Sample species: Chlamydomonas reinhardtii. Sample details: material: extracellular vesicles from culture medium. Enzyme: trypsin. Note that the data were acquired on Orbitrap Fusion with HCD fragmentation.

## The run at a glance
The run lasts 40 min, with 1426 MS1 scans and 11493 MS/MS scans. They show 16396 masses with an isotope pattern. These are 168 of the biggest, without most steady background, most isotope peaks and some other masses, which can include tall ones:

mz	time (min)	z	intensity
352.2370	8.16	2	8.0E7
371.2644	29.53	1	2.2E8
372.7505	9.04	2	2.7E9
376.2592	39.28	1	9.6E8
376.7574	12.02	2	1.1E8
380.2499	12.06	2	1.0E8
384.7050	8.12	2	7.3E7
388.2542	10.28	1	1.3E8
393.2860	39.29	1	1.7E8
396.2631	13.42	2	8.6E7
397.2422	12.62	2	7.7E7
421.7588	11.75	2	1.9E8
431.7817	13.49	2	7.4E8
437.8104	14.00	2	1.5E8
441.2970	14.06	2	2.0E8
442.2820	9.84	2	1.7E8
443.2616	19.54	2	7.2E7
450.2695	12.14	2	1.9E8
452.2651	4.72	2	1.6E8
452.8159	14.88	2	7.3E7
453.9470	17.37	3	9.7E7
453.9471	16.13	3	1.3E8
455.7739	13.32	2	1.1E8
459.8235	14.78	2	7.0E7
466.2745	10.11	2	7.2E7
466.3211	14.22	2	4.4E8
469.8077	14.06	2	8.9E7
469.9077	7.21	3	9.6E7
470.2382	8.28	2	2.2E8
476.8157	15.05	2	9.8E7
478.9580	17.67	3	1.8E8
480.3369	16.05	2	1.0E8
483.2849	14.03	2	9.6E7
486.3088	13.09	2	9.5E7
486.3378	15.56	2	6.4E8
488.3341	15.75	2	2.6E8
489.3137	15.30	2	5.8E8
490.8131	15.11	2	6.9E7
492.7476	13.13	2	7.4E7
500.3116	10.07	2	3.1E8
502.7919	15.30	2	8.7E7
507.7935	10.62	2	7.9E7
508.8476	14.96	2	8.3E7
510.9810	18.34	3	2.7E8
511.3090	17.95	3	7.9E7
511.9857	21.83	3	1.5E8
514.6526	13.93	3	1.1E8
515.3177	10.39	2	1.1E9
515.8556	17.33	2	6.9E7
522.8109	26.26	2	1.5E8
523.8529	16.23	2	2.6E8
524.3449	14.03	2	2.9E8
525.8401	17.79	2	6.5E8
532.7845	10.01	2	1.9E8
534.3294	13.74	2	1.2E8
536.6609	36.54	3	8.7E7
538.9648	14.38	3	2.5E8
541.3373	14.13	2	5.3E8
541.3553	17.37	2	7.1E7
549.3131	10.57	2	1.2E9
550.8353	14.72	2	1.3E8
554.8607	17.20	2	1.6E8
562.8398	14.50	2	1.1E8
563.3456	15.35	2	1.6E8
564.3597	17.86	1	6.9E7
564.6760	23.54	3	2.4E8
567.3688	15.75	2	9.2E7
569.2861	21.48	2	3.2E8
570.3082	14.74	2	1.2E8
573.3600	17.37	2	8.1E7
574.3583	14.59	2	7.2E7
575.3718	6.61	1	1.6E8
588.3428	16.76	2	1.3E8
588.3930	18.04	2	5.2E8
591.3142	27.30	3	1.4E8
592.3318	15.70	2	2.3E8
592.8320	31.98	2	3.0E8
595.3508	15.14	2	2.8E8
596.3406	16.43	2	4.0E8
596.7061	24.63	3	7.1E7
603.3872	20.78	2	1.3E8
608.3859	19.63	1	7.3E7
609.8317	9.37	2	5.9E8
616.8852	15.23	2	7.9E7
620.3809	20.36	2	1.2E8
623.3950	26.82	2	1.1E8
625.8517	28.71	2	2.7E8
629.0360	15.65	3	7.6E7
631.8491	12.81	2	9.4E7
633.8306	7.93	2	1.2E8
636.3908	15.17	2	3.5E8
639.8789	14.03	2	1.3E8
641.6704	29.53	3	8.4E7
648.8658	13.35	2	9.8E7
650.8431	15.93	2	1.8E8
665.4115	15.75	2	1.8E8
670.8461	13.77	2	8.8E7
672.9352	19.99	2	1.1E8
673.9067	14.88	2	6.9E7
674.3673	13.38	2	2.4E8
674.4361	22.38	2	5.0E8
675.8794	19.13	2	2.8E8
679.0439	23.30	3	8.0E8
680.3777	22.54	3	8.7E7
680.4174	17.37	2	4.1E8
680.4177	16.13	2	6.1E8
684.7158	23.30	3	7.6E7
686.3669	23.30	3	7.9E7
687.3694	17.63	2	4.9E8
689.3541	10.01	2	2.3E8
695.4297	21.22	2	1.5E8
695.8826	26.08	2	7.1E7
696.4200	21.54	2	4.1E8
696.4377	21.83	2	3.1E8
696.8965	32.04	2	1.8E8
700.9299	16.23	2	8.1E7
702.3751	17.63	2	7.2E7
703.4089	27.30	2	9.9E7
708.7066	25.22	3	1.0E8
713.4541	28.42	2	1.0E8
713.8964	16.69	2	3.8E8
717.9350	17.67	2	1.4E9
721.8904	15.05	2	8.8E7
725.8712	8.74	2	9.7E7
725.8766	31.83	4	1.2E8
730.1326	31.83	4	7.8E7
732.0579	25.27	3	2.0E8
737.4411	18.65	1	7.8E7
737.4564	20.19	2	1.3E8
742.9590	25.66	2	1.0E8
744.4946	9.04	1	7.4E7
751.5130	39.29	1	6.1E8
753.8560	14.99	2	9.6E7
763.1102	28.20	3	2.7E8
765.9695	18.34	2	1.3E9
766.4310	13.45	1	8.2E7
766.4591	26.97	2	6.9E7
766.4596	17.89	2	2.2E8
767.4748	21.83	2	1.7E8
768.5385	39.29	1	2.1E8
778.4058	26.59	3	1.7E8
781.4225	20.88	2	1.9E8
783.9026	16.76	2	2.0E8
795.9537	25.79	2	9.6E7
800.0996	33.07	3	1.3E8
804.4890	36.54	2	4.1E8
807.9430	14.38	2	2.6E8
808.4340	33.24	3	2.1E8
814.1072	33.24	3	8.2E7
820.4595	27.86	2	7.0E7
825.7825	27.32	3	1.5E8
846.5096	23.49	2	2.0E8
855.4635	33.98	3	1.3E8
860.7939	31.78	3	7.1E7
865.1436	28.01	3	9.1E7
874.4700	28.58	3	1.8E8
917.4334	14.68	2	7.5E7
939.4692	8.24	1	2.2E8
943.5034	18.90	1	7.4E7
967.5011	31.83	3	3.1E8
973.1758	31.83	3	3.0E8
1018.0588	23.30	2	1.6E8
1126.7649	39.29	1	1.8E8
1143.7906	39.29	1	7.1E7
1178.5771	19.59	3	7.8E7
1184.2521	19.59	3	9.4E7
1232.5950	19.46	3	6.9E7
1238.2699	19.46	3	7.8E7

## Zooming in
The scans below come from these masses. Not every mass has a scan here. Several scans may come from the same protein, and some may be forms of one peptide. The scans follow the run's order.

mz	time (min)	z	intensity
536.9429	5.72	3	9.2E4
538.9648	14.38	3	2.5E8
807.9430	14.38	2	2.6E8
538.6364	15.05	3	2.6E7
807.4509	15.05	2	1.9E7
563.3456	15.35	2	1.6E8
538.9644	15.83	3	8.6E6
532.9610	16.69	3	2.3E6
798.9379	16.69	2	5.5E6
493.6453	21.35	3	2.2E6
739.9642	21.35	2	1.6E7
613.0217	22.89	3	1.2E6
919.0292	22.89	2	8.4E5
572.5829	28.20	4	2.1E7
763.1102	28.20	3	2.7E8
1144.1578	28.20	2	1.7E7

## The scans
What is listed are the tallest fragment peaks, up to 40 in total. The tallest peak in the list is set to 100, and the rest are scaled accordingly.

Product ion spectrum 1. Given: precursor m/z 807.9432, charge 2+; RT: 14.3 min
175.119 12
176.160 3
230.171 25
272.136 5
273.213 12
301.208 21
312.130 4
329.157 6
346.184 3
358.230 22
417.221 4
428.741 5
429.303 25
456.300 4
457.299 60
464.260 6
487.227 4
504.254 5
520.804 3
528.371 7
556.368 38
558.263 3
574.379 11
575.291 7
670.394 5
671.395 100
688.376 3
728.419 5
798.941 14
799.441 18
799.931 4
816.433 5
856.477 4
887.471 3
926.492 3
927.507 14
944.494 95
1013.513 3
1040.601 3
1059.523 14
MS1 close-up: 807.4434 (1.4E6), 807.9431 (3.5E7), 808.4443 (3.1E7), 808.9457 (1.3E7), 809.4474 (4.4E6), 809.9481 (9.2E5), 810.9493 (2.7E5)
Candidates:
* [TMT6plex]-AGVVN[Deamidated]GAGAIASAGNR, 99%
From: Uncharacterized protein (CHLRE_18g750047v5, A0A2K3CNK7)
What each peak is:
175.119 12 y1
176.160 3 unassigned
230.171 25 tag ion
272.136 5 y2-NH3
273.213 12 a1
301.208 21 b1
312.130 4 unassigned
329.157 6 y3-NH3
346.184 3 y3
358.230 22 b2
417.221 4 y4
428.741 5 unassigned
429.303 25 a3
456.300 4 unassigned
457.299 60 b3
464.260 6 unassigned
487.227 4 y5-NH3
504.254 5 y5
520.804 3 unassigned
528.371 7 a4
556.368 38 b4
558.263 3 y6-NH3
574.379 11 unassigned
575.291 7 y6
670.394 5 unassigned
671.395 100 b5
688.376 3 y7
728.419 5 b6
798.941 14 prec-H2O 2+
799.441 18 prec-H2O 2+ iso1
799.931 4 unassigned
816.433 5 y9
856.477 4 b8
887.471 3 y10
926.492 3 y11-H2O
927.507 14 b9
944.494 95 y11
1013.513 3 unassigned
1040.601 3 b10
1059.523 14 y12

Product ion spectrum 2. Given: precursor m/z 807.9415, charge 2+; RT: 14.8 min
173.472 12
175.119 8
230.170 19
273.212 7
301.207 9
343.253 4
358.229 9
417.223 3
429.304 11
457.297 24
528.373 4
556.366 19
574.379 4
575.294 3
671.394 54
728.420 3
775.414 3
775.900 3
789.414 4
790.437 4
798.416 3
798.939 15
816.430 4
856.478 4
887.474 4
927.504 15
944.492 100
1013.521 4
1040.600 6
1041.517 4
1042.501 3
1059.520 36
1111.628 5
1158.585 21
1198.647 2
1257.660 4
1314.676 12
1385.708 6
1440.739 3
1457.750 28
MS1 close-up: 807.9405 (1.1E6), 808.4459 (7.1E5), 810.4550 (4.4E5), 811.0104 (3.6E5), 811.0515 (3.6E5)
Same precursor as scan 1. The peaks in common include scan 1's b10, y1, y4, y6, y9, y10, y11 and y12.
Candidates:
* [TMT6plex]-AGVVN[Deamidated]GAGAIASAGNR, 99%
From: Uncharacterized protein (CHLRE_18g750047v5, A0A2K3CNK7)
What each peak is:
173.472 12 unassigned
175.119 8 y1
230.170 19 tag ion
273.212 7 a1
301.207 9 b1
343.253 4 unassigned
358.229 9 b2
417.223 3 y4
429.304 11 a3
457.297 24 b3
528.373 4 a4
556.366 19 b4
574.379 4 unassigned
575.294 3 y6
671.394 54 b5
728.420 3 b6
775.414 3 unassigned
775.900 3 unassigned
789.414 4 unassigned
790.437 4 unassigned
798.416 3 y9-H2O
798.939 15 prec-H2O 2+
816.430 4 y9
856.478 4 b8
887.474 4 y10
927.504 15 b9
944.492 100 y11
1013.521 4 unassigned
1040.600 6 b10
1041.517 4 y12-H2O
1042.501 3 y12-NH3
1059.520 36 y12
1111.628 5 b11
1158.585 21 y13
1198.647 2 b12
1257.660 4 y14
1314.676 12 y15
1385.708 6 unassigned
1440.739 3 b15
1457.750 28 unassigned

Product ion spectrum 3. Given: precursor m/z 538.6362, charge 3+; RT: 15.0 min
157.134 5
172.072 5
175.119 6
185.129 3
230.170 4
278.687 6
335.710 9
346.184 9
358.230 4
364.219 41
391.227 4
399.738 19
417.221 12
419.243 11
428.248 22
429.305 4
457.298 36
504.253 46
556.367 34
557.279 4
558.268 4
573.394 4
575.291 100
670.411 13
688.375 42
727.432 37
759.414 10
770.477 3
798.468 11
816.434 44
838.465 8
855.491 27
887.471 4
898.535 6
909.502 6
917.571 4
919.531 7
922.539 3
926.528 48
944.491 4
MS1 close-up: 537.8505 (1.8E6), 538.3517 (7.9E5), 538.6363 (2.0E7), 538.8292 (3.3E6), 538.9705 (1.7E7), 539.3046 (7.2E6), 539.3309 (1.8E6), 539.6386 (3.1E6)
Compared with scan 2, the neutral mass is about 0.98 Da lighter. Recurring here: that scan's b3, b4, y1, y4, y6, y9, y10 and y11. Shifted by that mass: scan 2's b5 to 670.411, b6 to 727.432, b8 to 855.491, b9 to 926.528.
Candidates:
* [TMT6plex]-AGVVNGAGAIASAGNR, 99%
From: Uncharacterized protein (CHLRE_18g750047v5, A0A2K3CNK7)
What each peak is:
157.134 5 AI-CO internal
172.072 5 NG internal
175.119 6 y1
185.129 3 AI internal
230.170 4 tag ion
278.687 6 unassigned
335.710 9 unassigned
346.184 9 y3
358.230 4 b2
364.219 41 unassigned
391.227 4 unassigned
399.738 19 unassigned
417.221 12 y4
419.243 11 unassigned
428.248 22 unassigned
429.305 4 a3
457.298 36 b3
504.253 46 y5
556.367 34 b4
557.279 4 y6-H2O
558.268 4 y6-NH3
573.394 4 unassigned
575.291 100 y6
670.411 13 b5
688.375 42 y7
727.432 37 b6
759.414 10 y8
770.477 3 a7
798.468 11 b7
816.434 44 y9
838.465 8 b8-NH3
855.491 27 b8
887.471 4 y10
898.535 6 a9
909.502 6 b9-NH3
917.571 4 unassigned
919.531 7 unassigned
922.539 3 unassigned
926.528 48 b9
944.491 4 y11

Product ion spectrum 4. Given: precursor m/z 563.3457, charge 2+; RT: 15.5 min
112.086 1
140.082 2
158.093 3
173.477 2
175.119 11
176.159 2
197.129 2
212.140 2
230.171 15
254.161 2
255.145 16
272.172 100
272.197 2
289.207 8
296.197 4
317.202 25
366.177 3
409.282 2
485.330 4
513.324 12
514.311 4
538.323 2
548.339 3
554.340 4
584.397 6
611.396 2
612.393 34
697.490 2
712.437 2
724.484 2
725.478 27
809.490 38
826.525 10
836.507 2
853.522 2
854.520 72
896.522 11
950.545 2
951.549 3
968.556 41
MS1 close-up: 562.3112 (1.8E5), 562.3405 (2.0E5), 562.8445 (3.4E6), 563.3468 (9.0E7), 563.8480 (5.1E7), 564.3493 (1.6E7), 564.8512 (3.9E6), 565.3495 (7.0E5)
Candidates:
* [TMT6plex]-SPVVIEPR, 99%
From: Uncharacterized protein (CHLRE_18g750047v5, A0A2K3CNK7)
What each peak is:
112.086 1 imm(R-NH3)
140.082 2 unassigned
158.093 3 y1-NH3
173.477 2 unassigned
175.119 11 y1
176.159 2 unassigned
197.129 2 PV internal
212.140 2 unassigned
230.171 15 tag ion
254.161 2 y2-H2O
255.145 16 y2-NH3
272.172 100 y2
272.197 2 unassigned
289.207 8 a1
296.197 4 PVV internal
317.202 25 b1
366.177 3 unassigned
409.282 2 PVVI internal
485.330 4 a3
513.324 12 b3
514.311 4 unassigned
538.323 2 PVVIE internal
548.339 3 unassigned
554.340 4 prec-H2O 2+
584.397 6 a4
611.396 2 unassigned
612.393 34 b4
697.490 2 unassigned
712.437 2 y6
724.484 2 unassigned
725.478 27 b5
809.490 38 y7
826.525 10 a6
836.507 2 b6-H2O
853.522 2 unassigned
854.520 72 b6
896.522 11 unassigned
950.545 2 unassigned
951.549 3 unassigned
968.556 41 unassigned

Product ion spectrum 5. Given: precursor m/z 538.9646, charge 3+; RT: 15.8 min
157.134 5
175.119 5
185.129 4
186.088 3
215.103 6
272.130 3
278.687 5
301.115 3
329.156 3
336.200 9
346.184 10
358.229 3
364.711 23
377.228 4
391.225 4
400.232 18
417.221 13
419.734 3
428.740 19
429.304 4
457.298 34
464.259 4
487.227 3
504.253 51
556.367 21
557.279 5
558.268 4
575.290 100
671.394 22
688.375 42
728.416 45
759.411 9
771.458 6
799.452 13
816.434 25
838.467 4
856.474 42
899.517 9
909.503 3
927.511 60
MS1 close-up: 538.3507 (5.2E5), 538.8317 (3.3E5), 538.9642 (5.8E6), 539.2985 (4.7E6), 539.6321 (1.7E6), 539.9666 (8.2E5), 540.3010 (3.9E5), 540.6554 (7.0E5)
The same neutral mass as scan 1, in a different charge state, but 2 min later. The peaks in common include that scan's b9, y1, y3, y4, y5, y6, y7 and y9.
Candidates:
* [TMT6plex]-AGVVN[Deamidated]GAGAIASAGNR, 99%
From: Uncharacterized protein (CHLRE_18g750047v5, A0A2K3CNK7)
What each peak is:
157.134 5 AI-CO internal
175.119 5 y1
185.129 4 AI internal
186.088 3 GAG internal
215.103 6 VN[Deamidated] internal
272.130 3 unassigned
278.687 5 unassigned
301.115 3 N[Deamidated]GAG internal
329.156 3 y3-NH3
336.200 9 unassigned
346.184 10 y3
358.229 3 b2
364.711 23 unassigned
377.228 4 unassigned
391.225 4 unassigned
400.232 18 unassigned
417.221 13 y4
419.734 3 unassigned
428.740 19 unassigned
429.304 4 a3
457.298 34 b3
464.259 4 unassigned
487.227 3 y5-NH3
504.253 51 y5
556.367 21 b4
557.279 5 y6-H2O
558.268 4 y6-NH3
575.290 100 y6
671.394 22 b5
688.375 42 y7
728.416 45 b6
759.411 9 y8
771.458 6 a7
799.452 13 b7
816.434 25 y9
838.467 4 b8-H2O
856.474 42 b8
899.517 9 a9
909.503 3 b9-H2O
927.511 60 b9

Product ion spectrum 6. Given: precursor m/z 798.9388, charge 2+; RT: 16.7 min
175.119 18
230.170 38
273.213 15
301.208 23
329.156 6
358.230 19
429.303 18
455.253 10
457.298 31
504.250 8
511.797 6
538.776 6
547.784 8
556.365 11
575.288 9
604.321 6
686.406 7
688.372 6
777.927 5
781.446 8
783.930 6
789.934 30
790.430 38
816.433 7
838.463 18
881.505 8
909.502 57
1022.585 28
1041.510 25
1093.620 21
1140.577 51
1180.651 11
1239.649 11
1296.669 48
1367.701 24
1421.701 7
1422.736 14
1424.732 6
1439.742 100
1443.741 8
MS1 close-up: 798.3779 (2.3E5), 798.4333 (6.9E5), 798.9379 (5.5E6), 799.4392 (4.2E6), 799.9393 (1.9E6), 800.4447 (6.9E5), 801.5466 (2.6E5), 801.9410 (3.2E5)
Compared with scan 3, the neutral mass is about 17.02 Da lighter. Recurring here: that scan's b2, b3, b4, y1, y5, y6, y7 and y9. Moved by the same mass: that scan's b7 to 781.446, b8 to 838.463, b9 to 909.502.
Candidates:
* [TMT6plex]-AGVVN[Ammonia-loss]GAGAIASAGNR, 70%
From: Uncharacterized protein (CHLRE_18g750047v5, A0A2K3CNK7), if the peptide is right
What each peak is:
175.119 18 y1
230.170 38 tag ion
273.213 15 a1
301.208 23 b1
329.156 6 y3-NH3
358.230 19 b2
429.303 18 a3
455.253 10 unassigned
457.298 31 b3
504.250 8 y5
511.797 6 unassigned
538.776 6 unassigned
547.784 8 unassigned
556.365 11 b4
575.288 9 y6
604.321 6 unassigned
686.406 7 unassigned
688.372 6 y7
777.927 5 unassigned
781.446 8 b7
783.930 6 unassigned
789.934 30 prec-H2O 2+
790.430 38 prec-NH3 2+
816.433 7 y9
838.463 18 b8
881.505 8 a9
909.502 57 b9
1022.585 28 b10
1041.510 25 y12
1093.620 21 b11
1140.577 51 y13
1180.651 11 b12
1239.649 11 y14
1296.669 48 y15
1367.701 24 unassigned
1421.701 7 unassigned
1422.736 14 unassigned
1424.732 6 unassigned
1439.742 100 unassigned
1443.741 8 unassigned

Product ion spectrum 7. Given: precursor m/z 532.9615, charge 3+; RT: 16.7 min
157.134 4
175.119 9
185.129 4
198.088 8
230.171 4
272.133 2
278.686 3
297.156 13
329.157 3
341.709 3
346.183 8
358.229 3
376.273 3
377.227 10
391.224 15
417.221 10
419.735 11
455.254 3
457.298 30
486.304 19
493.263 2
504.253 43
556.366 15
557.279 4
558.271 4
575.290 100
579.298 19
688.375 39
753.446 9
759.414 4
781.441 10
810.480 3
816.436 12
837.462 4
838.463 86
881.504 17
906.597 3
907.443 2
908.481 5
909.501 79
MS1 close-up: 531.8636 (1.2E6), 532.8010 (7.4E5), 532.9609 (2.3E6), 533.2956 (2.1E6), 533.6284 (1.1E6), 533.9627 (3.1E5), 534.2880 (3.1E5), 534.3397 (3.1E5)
Relative to scan 3, the neutral mass is about 17.02 Da lighter. Recurring here: scan 3's y1, y3, y4, y5, y6, y7, y8 and y9. Shifted by that mass: that scan's b7 to 781.441, b8 to 838.463, b9 to 909.501.
Candidates:
* [TMT6plex]-AGVVN[Ammonia-loss]GAGAIASAGNR, 70%
From: Uncharacterized protein (CHLRE_18g750047v5, A0A2K3CNK7), if the peptide is right
What each peak is:
157.134 4 AI-CO internal
175.119 9 y1
185.129 4 AI internal
198.088 8 unassigned
230.171 4 tag ion
272.133 2 y2-NH3
278.686 3 unassigned
297.156 13 unassigned
329.157 3 y3-NH3
341.709 3 unassigned
346.183 8 y3
358.229 3 b2
376.273 3 unassigned
377.227 10 unassigned
391.224 15 unassigned
417.221 10 y4
419.735 11 unassigned
455.254 3 unassigned
457.298 30 b3
486.304 19 unassigned
493.263 2 unassigned
504.253 43 y5
556.366 15 b4
557.279 4 y6-H2O
558.271 4 unassigned
575.290 100 y6
579.298 19 unassigned
688.375 39 y7
753.446 9 a7
759.414 4 y8
781.441 10 b7
810.480 3 unassigned
816.436 12 y9
837.462 4 unassigned
838.463 86 b8
881.504 17 a9
906.597 3 unassigned
907.443 2 unassigned
908.481 5 unassigned
909.501 79 b9

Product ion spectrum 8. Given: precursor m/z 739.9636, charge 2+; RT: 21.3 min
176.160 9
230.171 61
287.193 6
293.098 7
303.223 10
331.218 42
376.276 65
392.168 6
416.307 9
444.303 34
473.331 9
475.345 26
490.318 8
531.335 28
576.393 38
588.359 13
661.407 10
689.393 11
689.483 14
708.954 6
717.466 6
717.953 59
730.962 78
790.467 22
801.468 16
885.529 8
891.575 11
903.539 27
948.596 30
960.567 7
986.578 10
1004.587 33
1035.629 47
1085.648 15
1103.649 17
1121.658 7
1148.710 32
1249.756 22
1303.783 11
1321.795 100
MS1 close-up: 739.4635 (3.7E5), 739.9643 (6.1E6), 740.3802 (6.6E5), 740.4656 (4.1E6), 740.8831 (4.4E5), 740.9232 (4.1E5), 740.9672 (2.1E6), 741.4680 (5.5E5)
Candidates:
* [TMT6plex]-TLSGTTLTVK[TMT6plex], 99%
From: Uncharacterized protein (CHLRE_18g750047v5, A0A2K3CNK7)
What each peak is:
176.160 9 unassigned
230.171 61 tag ion
287.193 6 unassigned
293.098 7 unassigned
303.223 10 a1
331.218 42 b1
376.276 65 y1
392.168 6 unassigned
416.307 9 a2
444.303 34 b2
473.331 9 unassigned
475.345 26 y2
490.318 8 unassigned
531.335 28 b3
576.393 38 y3
588.359 13 b4
661.407 10 unassigned
689.393 11 unassigned
689.483 14 y4
708.954 6 unassigned
717.466 6 unassigned
717.953 59 unassigned
730.962 78 prec-H2O 2+
790.467 22 unassigned
801.468 16 unassigned
885.529 8 b7-H2O
891.575 11 y6
903.539 27 b7
948.596 30 y7
960.567 7 unassigned
986.578 10 b8-H2O
1004.587 33 b8
1035.629 47 y8
1085.648 15 b9-H2O
1103.649 17 b9
1121.658 7 unassigned
1148.710 32 y9
1249.756 22 unassigned
1303.783 11 unassigned
1321.795 100 unassigned

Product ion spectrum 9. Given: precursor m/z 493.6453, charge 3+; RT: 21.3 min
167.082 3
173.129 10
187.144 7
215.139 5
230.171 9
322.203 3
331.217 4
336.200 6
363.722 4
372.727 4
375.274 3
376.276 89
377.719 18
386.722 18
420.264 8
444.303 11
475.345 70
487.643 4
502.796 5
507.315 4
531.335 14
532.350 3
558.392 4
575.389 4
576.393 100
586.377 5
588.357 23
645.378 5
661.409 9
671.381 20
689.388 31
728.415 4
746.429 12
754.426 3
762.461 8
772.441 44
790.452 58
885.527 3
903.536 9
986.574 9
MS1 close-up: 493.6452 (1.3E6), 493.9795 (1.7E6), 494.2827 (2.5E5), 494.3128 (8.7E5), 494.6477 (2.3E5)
The same neutral mass as scan 8, at another charge and at about the same time. Shared peaks include that scan's b1, b2, b3, b4, b7, y1, y2 and y3.
Candidates:
* [TMT6plex]-TLSGTTLTVK[TMT6plex], 99%
From: Uncharacterized protein (CHLRE_18g750047v5, A0A2K3CNK7)
What each peak is:
167.082 3 unassigned
173.129 10 unassigned
187.144 7 TL-CO internal
215.139 5 TL internal
230.171 9 tag ion
322.203 3 unassigned
331.217 4 b1
336.200 6 unassigned
363.722 4 unassigned
372.727 4 unassigned
375.274 3 unassigned
376.276 89 y1
377.719 18 unassigned
386.722 18 unassigned
420.264 8 unassigned
444.303 11 b2
475.345 70 y2
487.643 4 prec-H2O 3+
502.796 5 unassigned
507.315 4 unassigned
531.335 14 b3
532.350 3 unassigned
558.392 4 unassigned
575.389 4 unassigned
576.393 100 y3
586.377 5 unassigned
588.357 23 b4
645.378 5 unassigned
661.409 9 unassigned
671.381 20 unassigned
689.388 31 unassigned
728.415 4 unassigned
746.429 12 unassigned
754.426 3 unassigned
762.461 8 a6
772.441 44 b6-H2O
790.452 58 b6
885.527 3 b7-H2O
903.536 9 b7
986.574 9 b8-H2O

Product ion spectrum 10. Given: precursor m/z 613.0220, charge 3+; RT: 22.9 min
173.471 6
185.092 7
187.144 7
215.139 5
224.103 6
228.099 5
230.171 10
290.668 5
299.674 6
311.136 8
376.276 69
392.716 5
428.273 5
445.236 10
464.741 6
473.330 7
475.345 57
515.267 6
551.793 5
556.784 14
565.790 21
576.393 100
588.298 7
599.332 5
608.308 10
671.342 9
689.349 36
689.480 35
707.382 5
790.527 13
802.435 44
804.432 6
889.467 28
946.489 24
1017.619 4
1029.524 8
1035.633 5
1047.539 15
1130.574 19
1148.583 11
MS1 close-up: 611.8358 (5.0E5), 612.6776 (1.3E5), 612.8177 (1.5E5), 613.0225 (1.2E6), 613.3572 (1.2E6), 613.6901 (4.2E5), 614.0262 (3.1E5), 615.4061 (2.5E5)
Relative to scan 9, this peptide measures about 358.13 Da heavier. Shared peaks include that scan's y1, y2 and y3. Moved by the same mass: scan 9's b1 to 689.349 (b4 here), b2 to 802.435 (b5 here), b3 to 889.467 (b6 here), b4 to 946.489 (b7 here), b6 to 1148.583 (b9 here).
Candidates:
* [TMT6plex]-PTC[Carbamidomethyl]TLSGTTLTVK[TMT6plex], 99%
From: Uncharacterized protein (CHLRE_18g750047v5, A0A2K3CNK7)
What each peak is:
173.471 6 unassigned
185.092 7 unassigned
187.144 7 TL-CO internal
215.139 5 TL internal
224.103 6 unassigned
228.099 5 unassigned
230.171 10 tag ion
290.668 5 unassigned
299.674 6 unassigned
311.136 8 unassigned
376.276 69 y1
392.716 5 unassigned
428.273 5 b2
445.236 10 unassigned
464.741 6 unassigned
473.330 7 unassigned
475.345 57 y2
515.267 6 unassigned
551.793 5 unassigned
556.784 14 unassigned
565.790 21 unassigned
576.393 100 y3
588.298 7 b3
599.332 5 unassigned
608.308 10 unassigned
671.342 9 b4-H2O
689.349 36 b4
689.480 35 y4
707.382 5 unassigned
790.527 13 y5
802.435 44 b5
804.432 6 unassigned
889.467 28 b6
946.489 24 b7
1017.619 4 y8-H2O
1029.524 8 b8-H2O
1035.633 5 y8
1047.539 15 b8
1130.574 19 b9-H2O
1148.583 11 b9

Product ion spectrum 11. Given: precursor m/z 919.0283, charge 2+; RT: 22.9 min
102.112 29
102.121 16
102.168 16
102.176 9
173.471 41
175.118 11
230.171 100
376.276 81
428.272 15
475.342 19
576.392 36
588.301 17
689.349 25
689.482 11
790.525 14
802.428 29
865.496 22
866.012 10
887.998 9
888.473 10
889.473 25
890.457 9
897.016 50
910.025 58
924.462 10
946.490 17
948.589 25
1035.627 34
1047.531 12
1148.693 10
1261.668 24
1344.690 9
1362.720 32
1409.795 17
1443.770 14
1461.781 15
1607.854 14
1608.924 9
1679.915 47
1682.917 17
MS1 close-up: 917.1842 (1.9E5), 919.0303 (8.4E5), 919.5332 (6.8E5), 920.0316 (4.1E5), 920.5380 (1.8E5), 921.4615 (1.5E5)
Same neutral mass as scan 10, in a different charge state and at about the same time. The peaks in common include scan 10's b7, b8, y1, y2, y3, y4, y5 and y8.
Candidates:
* [TMT6plex]-PTC[Carbamidomethyl]TLSGTTLTVK[TMT6plex], 99%
From: Uncharacterized protein (CHLRE_18g750047v5, A0A2K3CNK7)
What each peak is:
102.112 29 unassigned
102.121 16 unassigned
102.168 16 unassigned
102.176 9 unassigned
173.471 41 unassigned
175.118 11 unassigned
230.171 100 tag ion
376.276 81 y1
428.272 15 b2
475.342 19 y2
576.392 36 y3
588.301 17 b3
689.349 25 b4
689.482 11 y4
790.525 14 y5
802.428 29 b5
865.496 22 unassigned
866.012 10 unassigned
887.998 9 unassigned
888.473 10 unassigned
889.473 25 b6
890.457 9 unassigned
897.016 50 unassigned
910.025 58 prec-H2O 2+
924.462 10 unassigned
946.490 17 b7
948.589 25 y7
1035.627 34 y8
1047.531 12 b8
1148.693 10 y9
1261.668 24 b10
1344.690 9 b11-H2O
1362.720 32 b11
1409.795 17 y11
1443.770 14 b12-H2O
1461.781 15 b12
1607.854 14 unassigned
1608.924 9 unassigned
1679.915 47 unassigned
1682.917 17 unassigned

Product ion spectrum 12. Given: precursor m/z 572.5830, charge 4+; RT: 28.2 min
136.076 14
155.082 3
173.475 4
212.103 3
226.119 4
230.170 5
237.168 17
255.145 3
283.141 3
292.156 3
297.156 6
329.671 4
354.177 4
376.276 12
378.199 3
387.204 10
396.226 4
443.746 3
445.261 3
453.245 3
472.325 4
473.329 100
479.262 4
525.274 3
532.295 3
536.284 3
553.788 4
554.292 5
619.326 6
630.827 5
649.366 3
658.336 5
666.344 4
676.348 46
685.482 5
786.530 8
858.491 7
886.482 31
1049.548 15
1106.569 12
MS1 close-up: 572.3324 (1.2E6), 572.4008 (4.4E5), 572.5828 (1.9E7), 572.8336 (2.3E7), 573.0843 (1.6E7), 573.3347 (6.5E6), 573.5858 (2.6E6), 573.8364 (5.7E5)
Candidates:
* [TMT6plex]-AGSSSGPLYGPGAAVTIVPK[TMT6plex], 99%
From: Uncharacterized protein (CHLRE_18g750047v5, A0A2K3CNK7)
What each peak is:
136.076 14 imm(Y)
155.082 3 GP internal
173.475 4 unassigned
212.103 3 GPG internal
226.119 4 PGA internal
230.170 5 tag ion
237.168 17 y2 2+
255.145 3 unassigned
283.141 3 GPGA internal
292.156 3 unassigned
297.156 6 PGAA internal
329.671 4 unassigned
354.177 4 unassigned
376.276 12 y1
378.199 3 unassigned
387.204 10 unassigned
396.226 4 PGAAV internal
443.746 3 unassigned
445.261 3 b3
453.245 3 unassigned
472.325 4 unassigned
473.329 100 y2
479.262 4 unassigned
525.274 3 unassigned
532.295 3 b4
536.284 3 unassigned
553.788 4 unassigned
554.292 5 unassigned
619.326 6 b5
630.827 5 unassigned
649.366 3 unassigned
658.336 5 b6-H2O
666.344 4 unassigned
676.348 46 b6
685.482 5 y4
786.530 8 y5
858.491 7 a8
886.482 31 b8
1049.548 15 b9
1106.569 12 b10

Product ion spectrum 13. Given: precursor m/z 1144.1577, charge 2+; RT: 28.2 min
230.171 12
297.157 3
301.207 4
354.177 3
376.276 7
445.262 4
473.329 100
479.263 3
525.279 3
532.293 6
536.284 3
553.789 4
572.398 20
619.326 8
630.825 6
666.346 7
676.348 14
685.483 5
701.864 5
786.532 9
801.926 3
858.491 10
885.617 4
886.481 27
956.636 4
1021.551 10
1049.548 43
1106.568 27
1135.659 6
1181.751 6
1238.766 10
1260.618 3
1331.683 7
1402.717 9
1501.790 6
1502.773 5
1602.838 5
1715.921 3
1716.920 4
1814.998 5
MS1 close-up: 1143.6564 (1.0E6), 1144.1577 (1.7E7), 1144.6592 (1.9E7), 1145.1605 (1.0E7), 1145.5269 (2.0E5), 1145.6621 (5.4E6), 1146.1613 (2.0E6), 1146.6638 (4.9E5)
The same neutral mass as scan 12, at another charge and at about the same time. Shared peaks include that scan's b6, b8, b9, b10, y1, y2, y4 and y5.
Candidates:
* [TMT6plex]-AGSSSGPLYGPGAAVTIVPK[TMT6plex], 99%
From: Uncharacterized protein (CHLRE_18g750047v5, A0A2K3CNK7)
What each peak is:
230.171 12 tag ion
297.157 3 PGAA internal
301.207 4 b1
354.177 3 unassigned
376.276 7 y1
445.262 4 b3
473.329 100 y2
479.263 3 unassigned
525.279 3 unassigned
532.293 6 b4
536.284 3 unassigned
553.789 4 unassigned
572.398 20 y3
619.326 8 b5
630.825 6 unassigned
666.346 7 unassigned
676.348 14 b6
685.483 5 y4
701.864 5 unassigned
786.532 9 y5
801.926 3 unassigned
858.491 10 a8
885.617 4 unassigned
886.481 27 b8
956.636 4 y7
1021.551 10 a9
1049.548 43 b9
1106.568 27 b10
1135.659 6 unassigned
1181.751 6 y10
1238.766 10 y11
1260.618 3 unassigned
1331.683 7 b13
1402.717 9 b14
1501.790 6 b15
1502.773 5 unassigned
1602.838 5 b16
1715.921 3 b17
1716.920 4 b17 iso1
1814.998 5 b18

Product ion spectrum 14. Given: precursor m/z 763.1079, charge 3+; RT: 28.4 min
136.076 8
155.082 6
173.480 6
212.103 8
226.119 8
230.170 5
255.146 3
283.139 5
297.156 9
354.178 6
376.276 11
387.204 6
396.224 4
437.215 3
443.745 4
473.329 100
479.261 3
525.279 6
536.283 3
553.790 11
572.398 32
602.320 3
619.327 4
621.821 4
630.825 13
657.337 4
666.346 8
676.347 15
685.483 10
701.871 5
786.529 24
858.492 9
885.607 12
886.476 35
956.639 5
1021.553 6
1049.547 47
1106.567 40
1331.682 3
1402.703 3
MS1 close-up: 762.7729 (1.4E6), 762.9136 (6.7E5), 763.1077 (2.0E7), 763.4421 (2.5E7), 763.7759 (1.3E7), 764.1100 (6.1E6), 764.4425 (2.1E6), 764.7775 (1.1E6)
Same neutral mass as scan 12, at another charge and at about the same time. The peaks in common include that scan's b6, b8, b9, b10, y1, y2, y4 and y5.
Candidates:
* [TMT6plex]-AGSSSGPLYGPGAAVTIVPK[TMT6plex], 99%
From: Uncharacterized protein (CHLRE_18g750047v5, A0A2K3CNK7)
What each peak is:
136.076 8 imm(Y)
155.082 6 GP internal
173.480 6 unassigned
212.103 8 GPG internal
226.119 8 PGA internal
230.170 5 tag ion
255.146 3 unassigned
283.139 5 GPGA internal
297.156 9 PGAA internal
354.178 6 unassigned
376.276 11 y1
387.204 6 unassigned
396.224 4 PGAAV internal
437.215 3 unassigned
443.745 4 unassigned
473.329 100 y2
479.261 3 unassigned
525.279 6 unassigned
536.283 3 unassigned
553.790 11 unassigned
572.398 32 y3
602.320 3 unassigned
619.327 4 b5
621.821 4 unassigned
630.825 13 unassigned
657.337 4 unassigned
666.346 8 unassigned
676.347 15 b6
685.483 10 y4
701.871 5 unassigned
786.529 24 y5
858.492 9 a8
885.607 12 unassigned
886.476 35 b8
956.639 5 y7
1021.553 6 a9
1049.547 47 b9
1106.567 40 b10
1331.682 3 b13
1402.703 3 unassigned

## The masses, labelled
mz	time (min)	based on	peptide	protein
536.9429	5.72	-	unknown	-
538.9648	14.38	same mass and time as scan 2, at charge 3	[TMT6plex]-AGVVN[Deamidated]GAGAIASAGNR	Uncharacterized protein (A0A2K3CNK7)
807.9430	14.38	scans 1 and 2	[TMT6plex]-AGVVN[Deamidated]GAGAIASAGNR	Uncharacterized protein (A0A2K3CNK7)
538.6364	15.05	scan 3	[TMT6plex]-AGVVNGAGAIASAGNR	Uncharacterized protein (A0A2K3CNK7)
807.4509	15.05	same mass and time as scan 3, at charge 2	[TMT6plex]-AGVVNGAGAIASAGNR	Uncharacterized protein (A0A2K3CNK7)
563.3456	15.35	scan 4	[TMT6plex]-SPVVIEPR	Uncharacterized protein (A0A2K3CNK7)
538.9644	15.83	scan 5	[TMT6plex]-AGVVN[Deamidated]GAGAIASAGNR	Uncharacterized protein (A0A2K3CNK7)
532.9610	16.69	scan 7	[TMT6plex]-AGVVN[Ammonia-loss]GAGAIASAGNR (uncertain)	Uncharacterized protein (A0A2K3CNK7), if the peptide is right
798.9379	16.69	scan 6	[TMT6plex]-AGVVN[Ammonia-loss]GAGAIASAGNR (uncertain)	Uncharacterized protein (A0A2K3CNK7), if the peptide is right
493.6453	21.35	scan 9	[TMT6plex]-TLSGTTLTVK[TMT6plex]	Uncharacterized protein (A0A2K3CNK7)
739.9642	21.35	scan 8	[TMT6plex]-TLSGTTLTVK[TMT6plex]	Uncharacterized protein (A0A2K3CNK7)
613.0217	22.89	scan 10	[TMT6plex]-PTC[Carbamidomethyl]TLSGTTLTVK[TMT6plex]	Uncharacterized protein (A0A2K3CNK7)
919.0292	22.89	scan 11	[TMT6plex]-PTC[Carbamidomethyl]TLSGTTLTVK[TMT6plex]	Uncharacterized protein (A0A2K3CNK7)
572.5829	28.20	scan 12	[TMT6plex]-AGSSSGPLYGPGAAVTIVPK[TMT6plex]	Uncharacterized protein (A0A2K3CNK7)
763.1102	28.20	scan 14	[TMT6plex]-AGSSSGPLYGPGAAVTIVPK[TMT6plex]	Uncharacterized protein (A0A2K3CNK7)
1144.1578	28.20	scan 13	[TMT6plex]-AGSSSGPLYGPGAAVTIVPK[TMT6plex]	Uncharacterized protein (A0A2K3CNK7)

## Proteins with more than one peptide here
- Scans 1, 2, 3, 4, 5, 8, 9, 10, 11, 12, 13 and 14: 5 peptides of Uncharacterized protein (CHLRE_18g750047v5, A0A2K3CNK7). These scans cover residues 2777-2792, 2862-2869, 3053-3065 and 3214-3233 of its 4534 residues. Scans 6 and 7 may belong here too.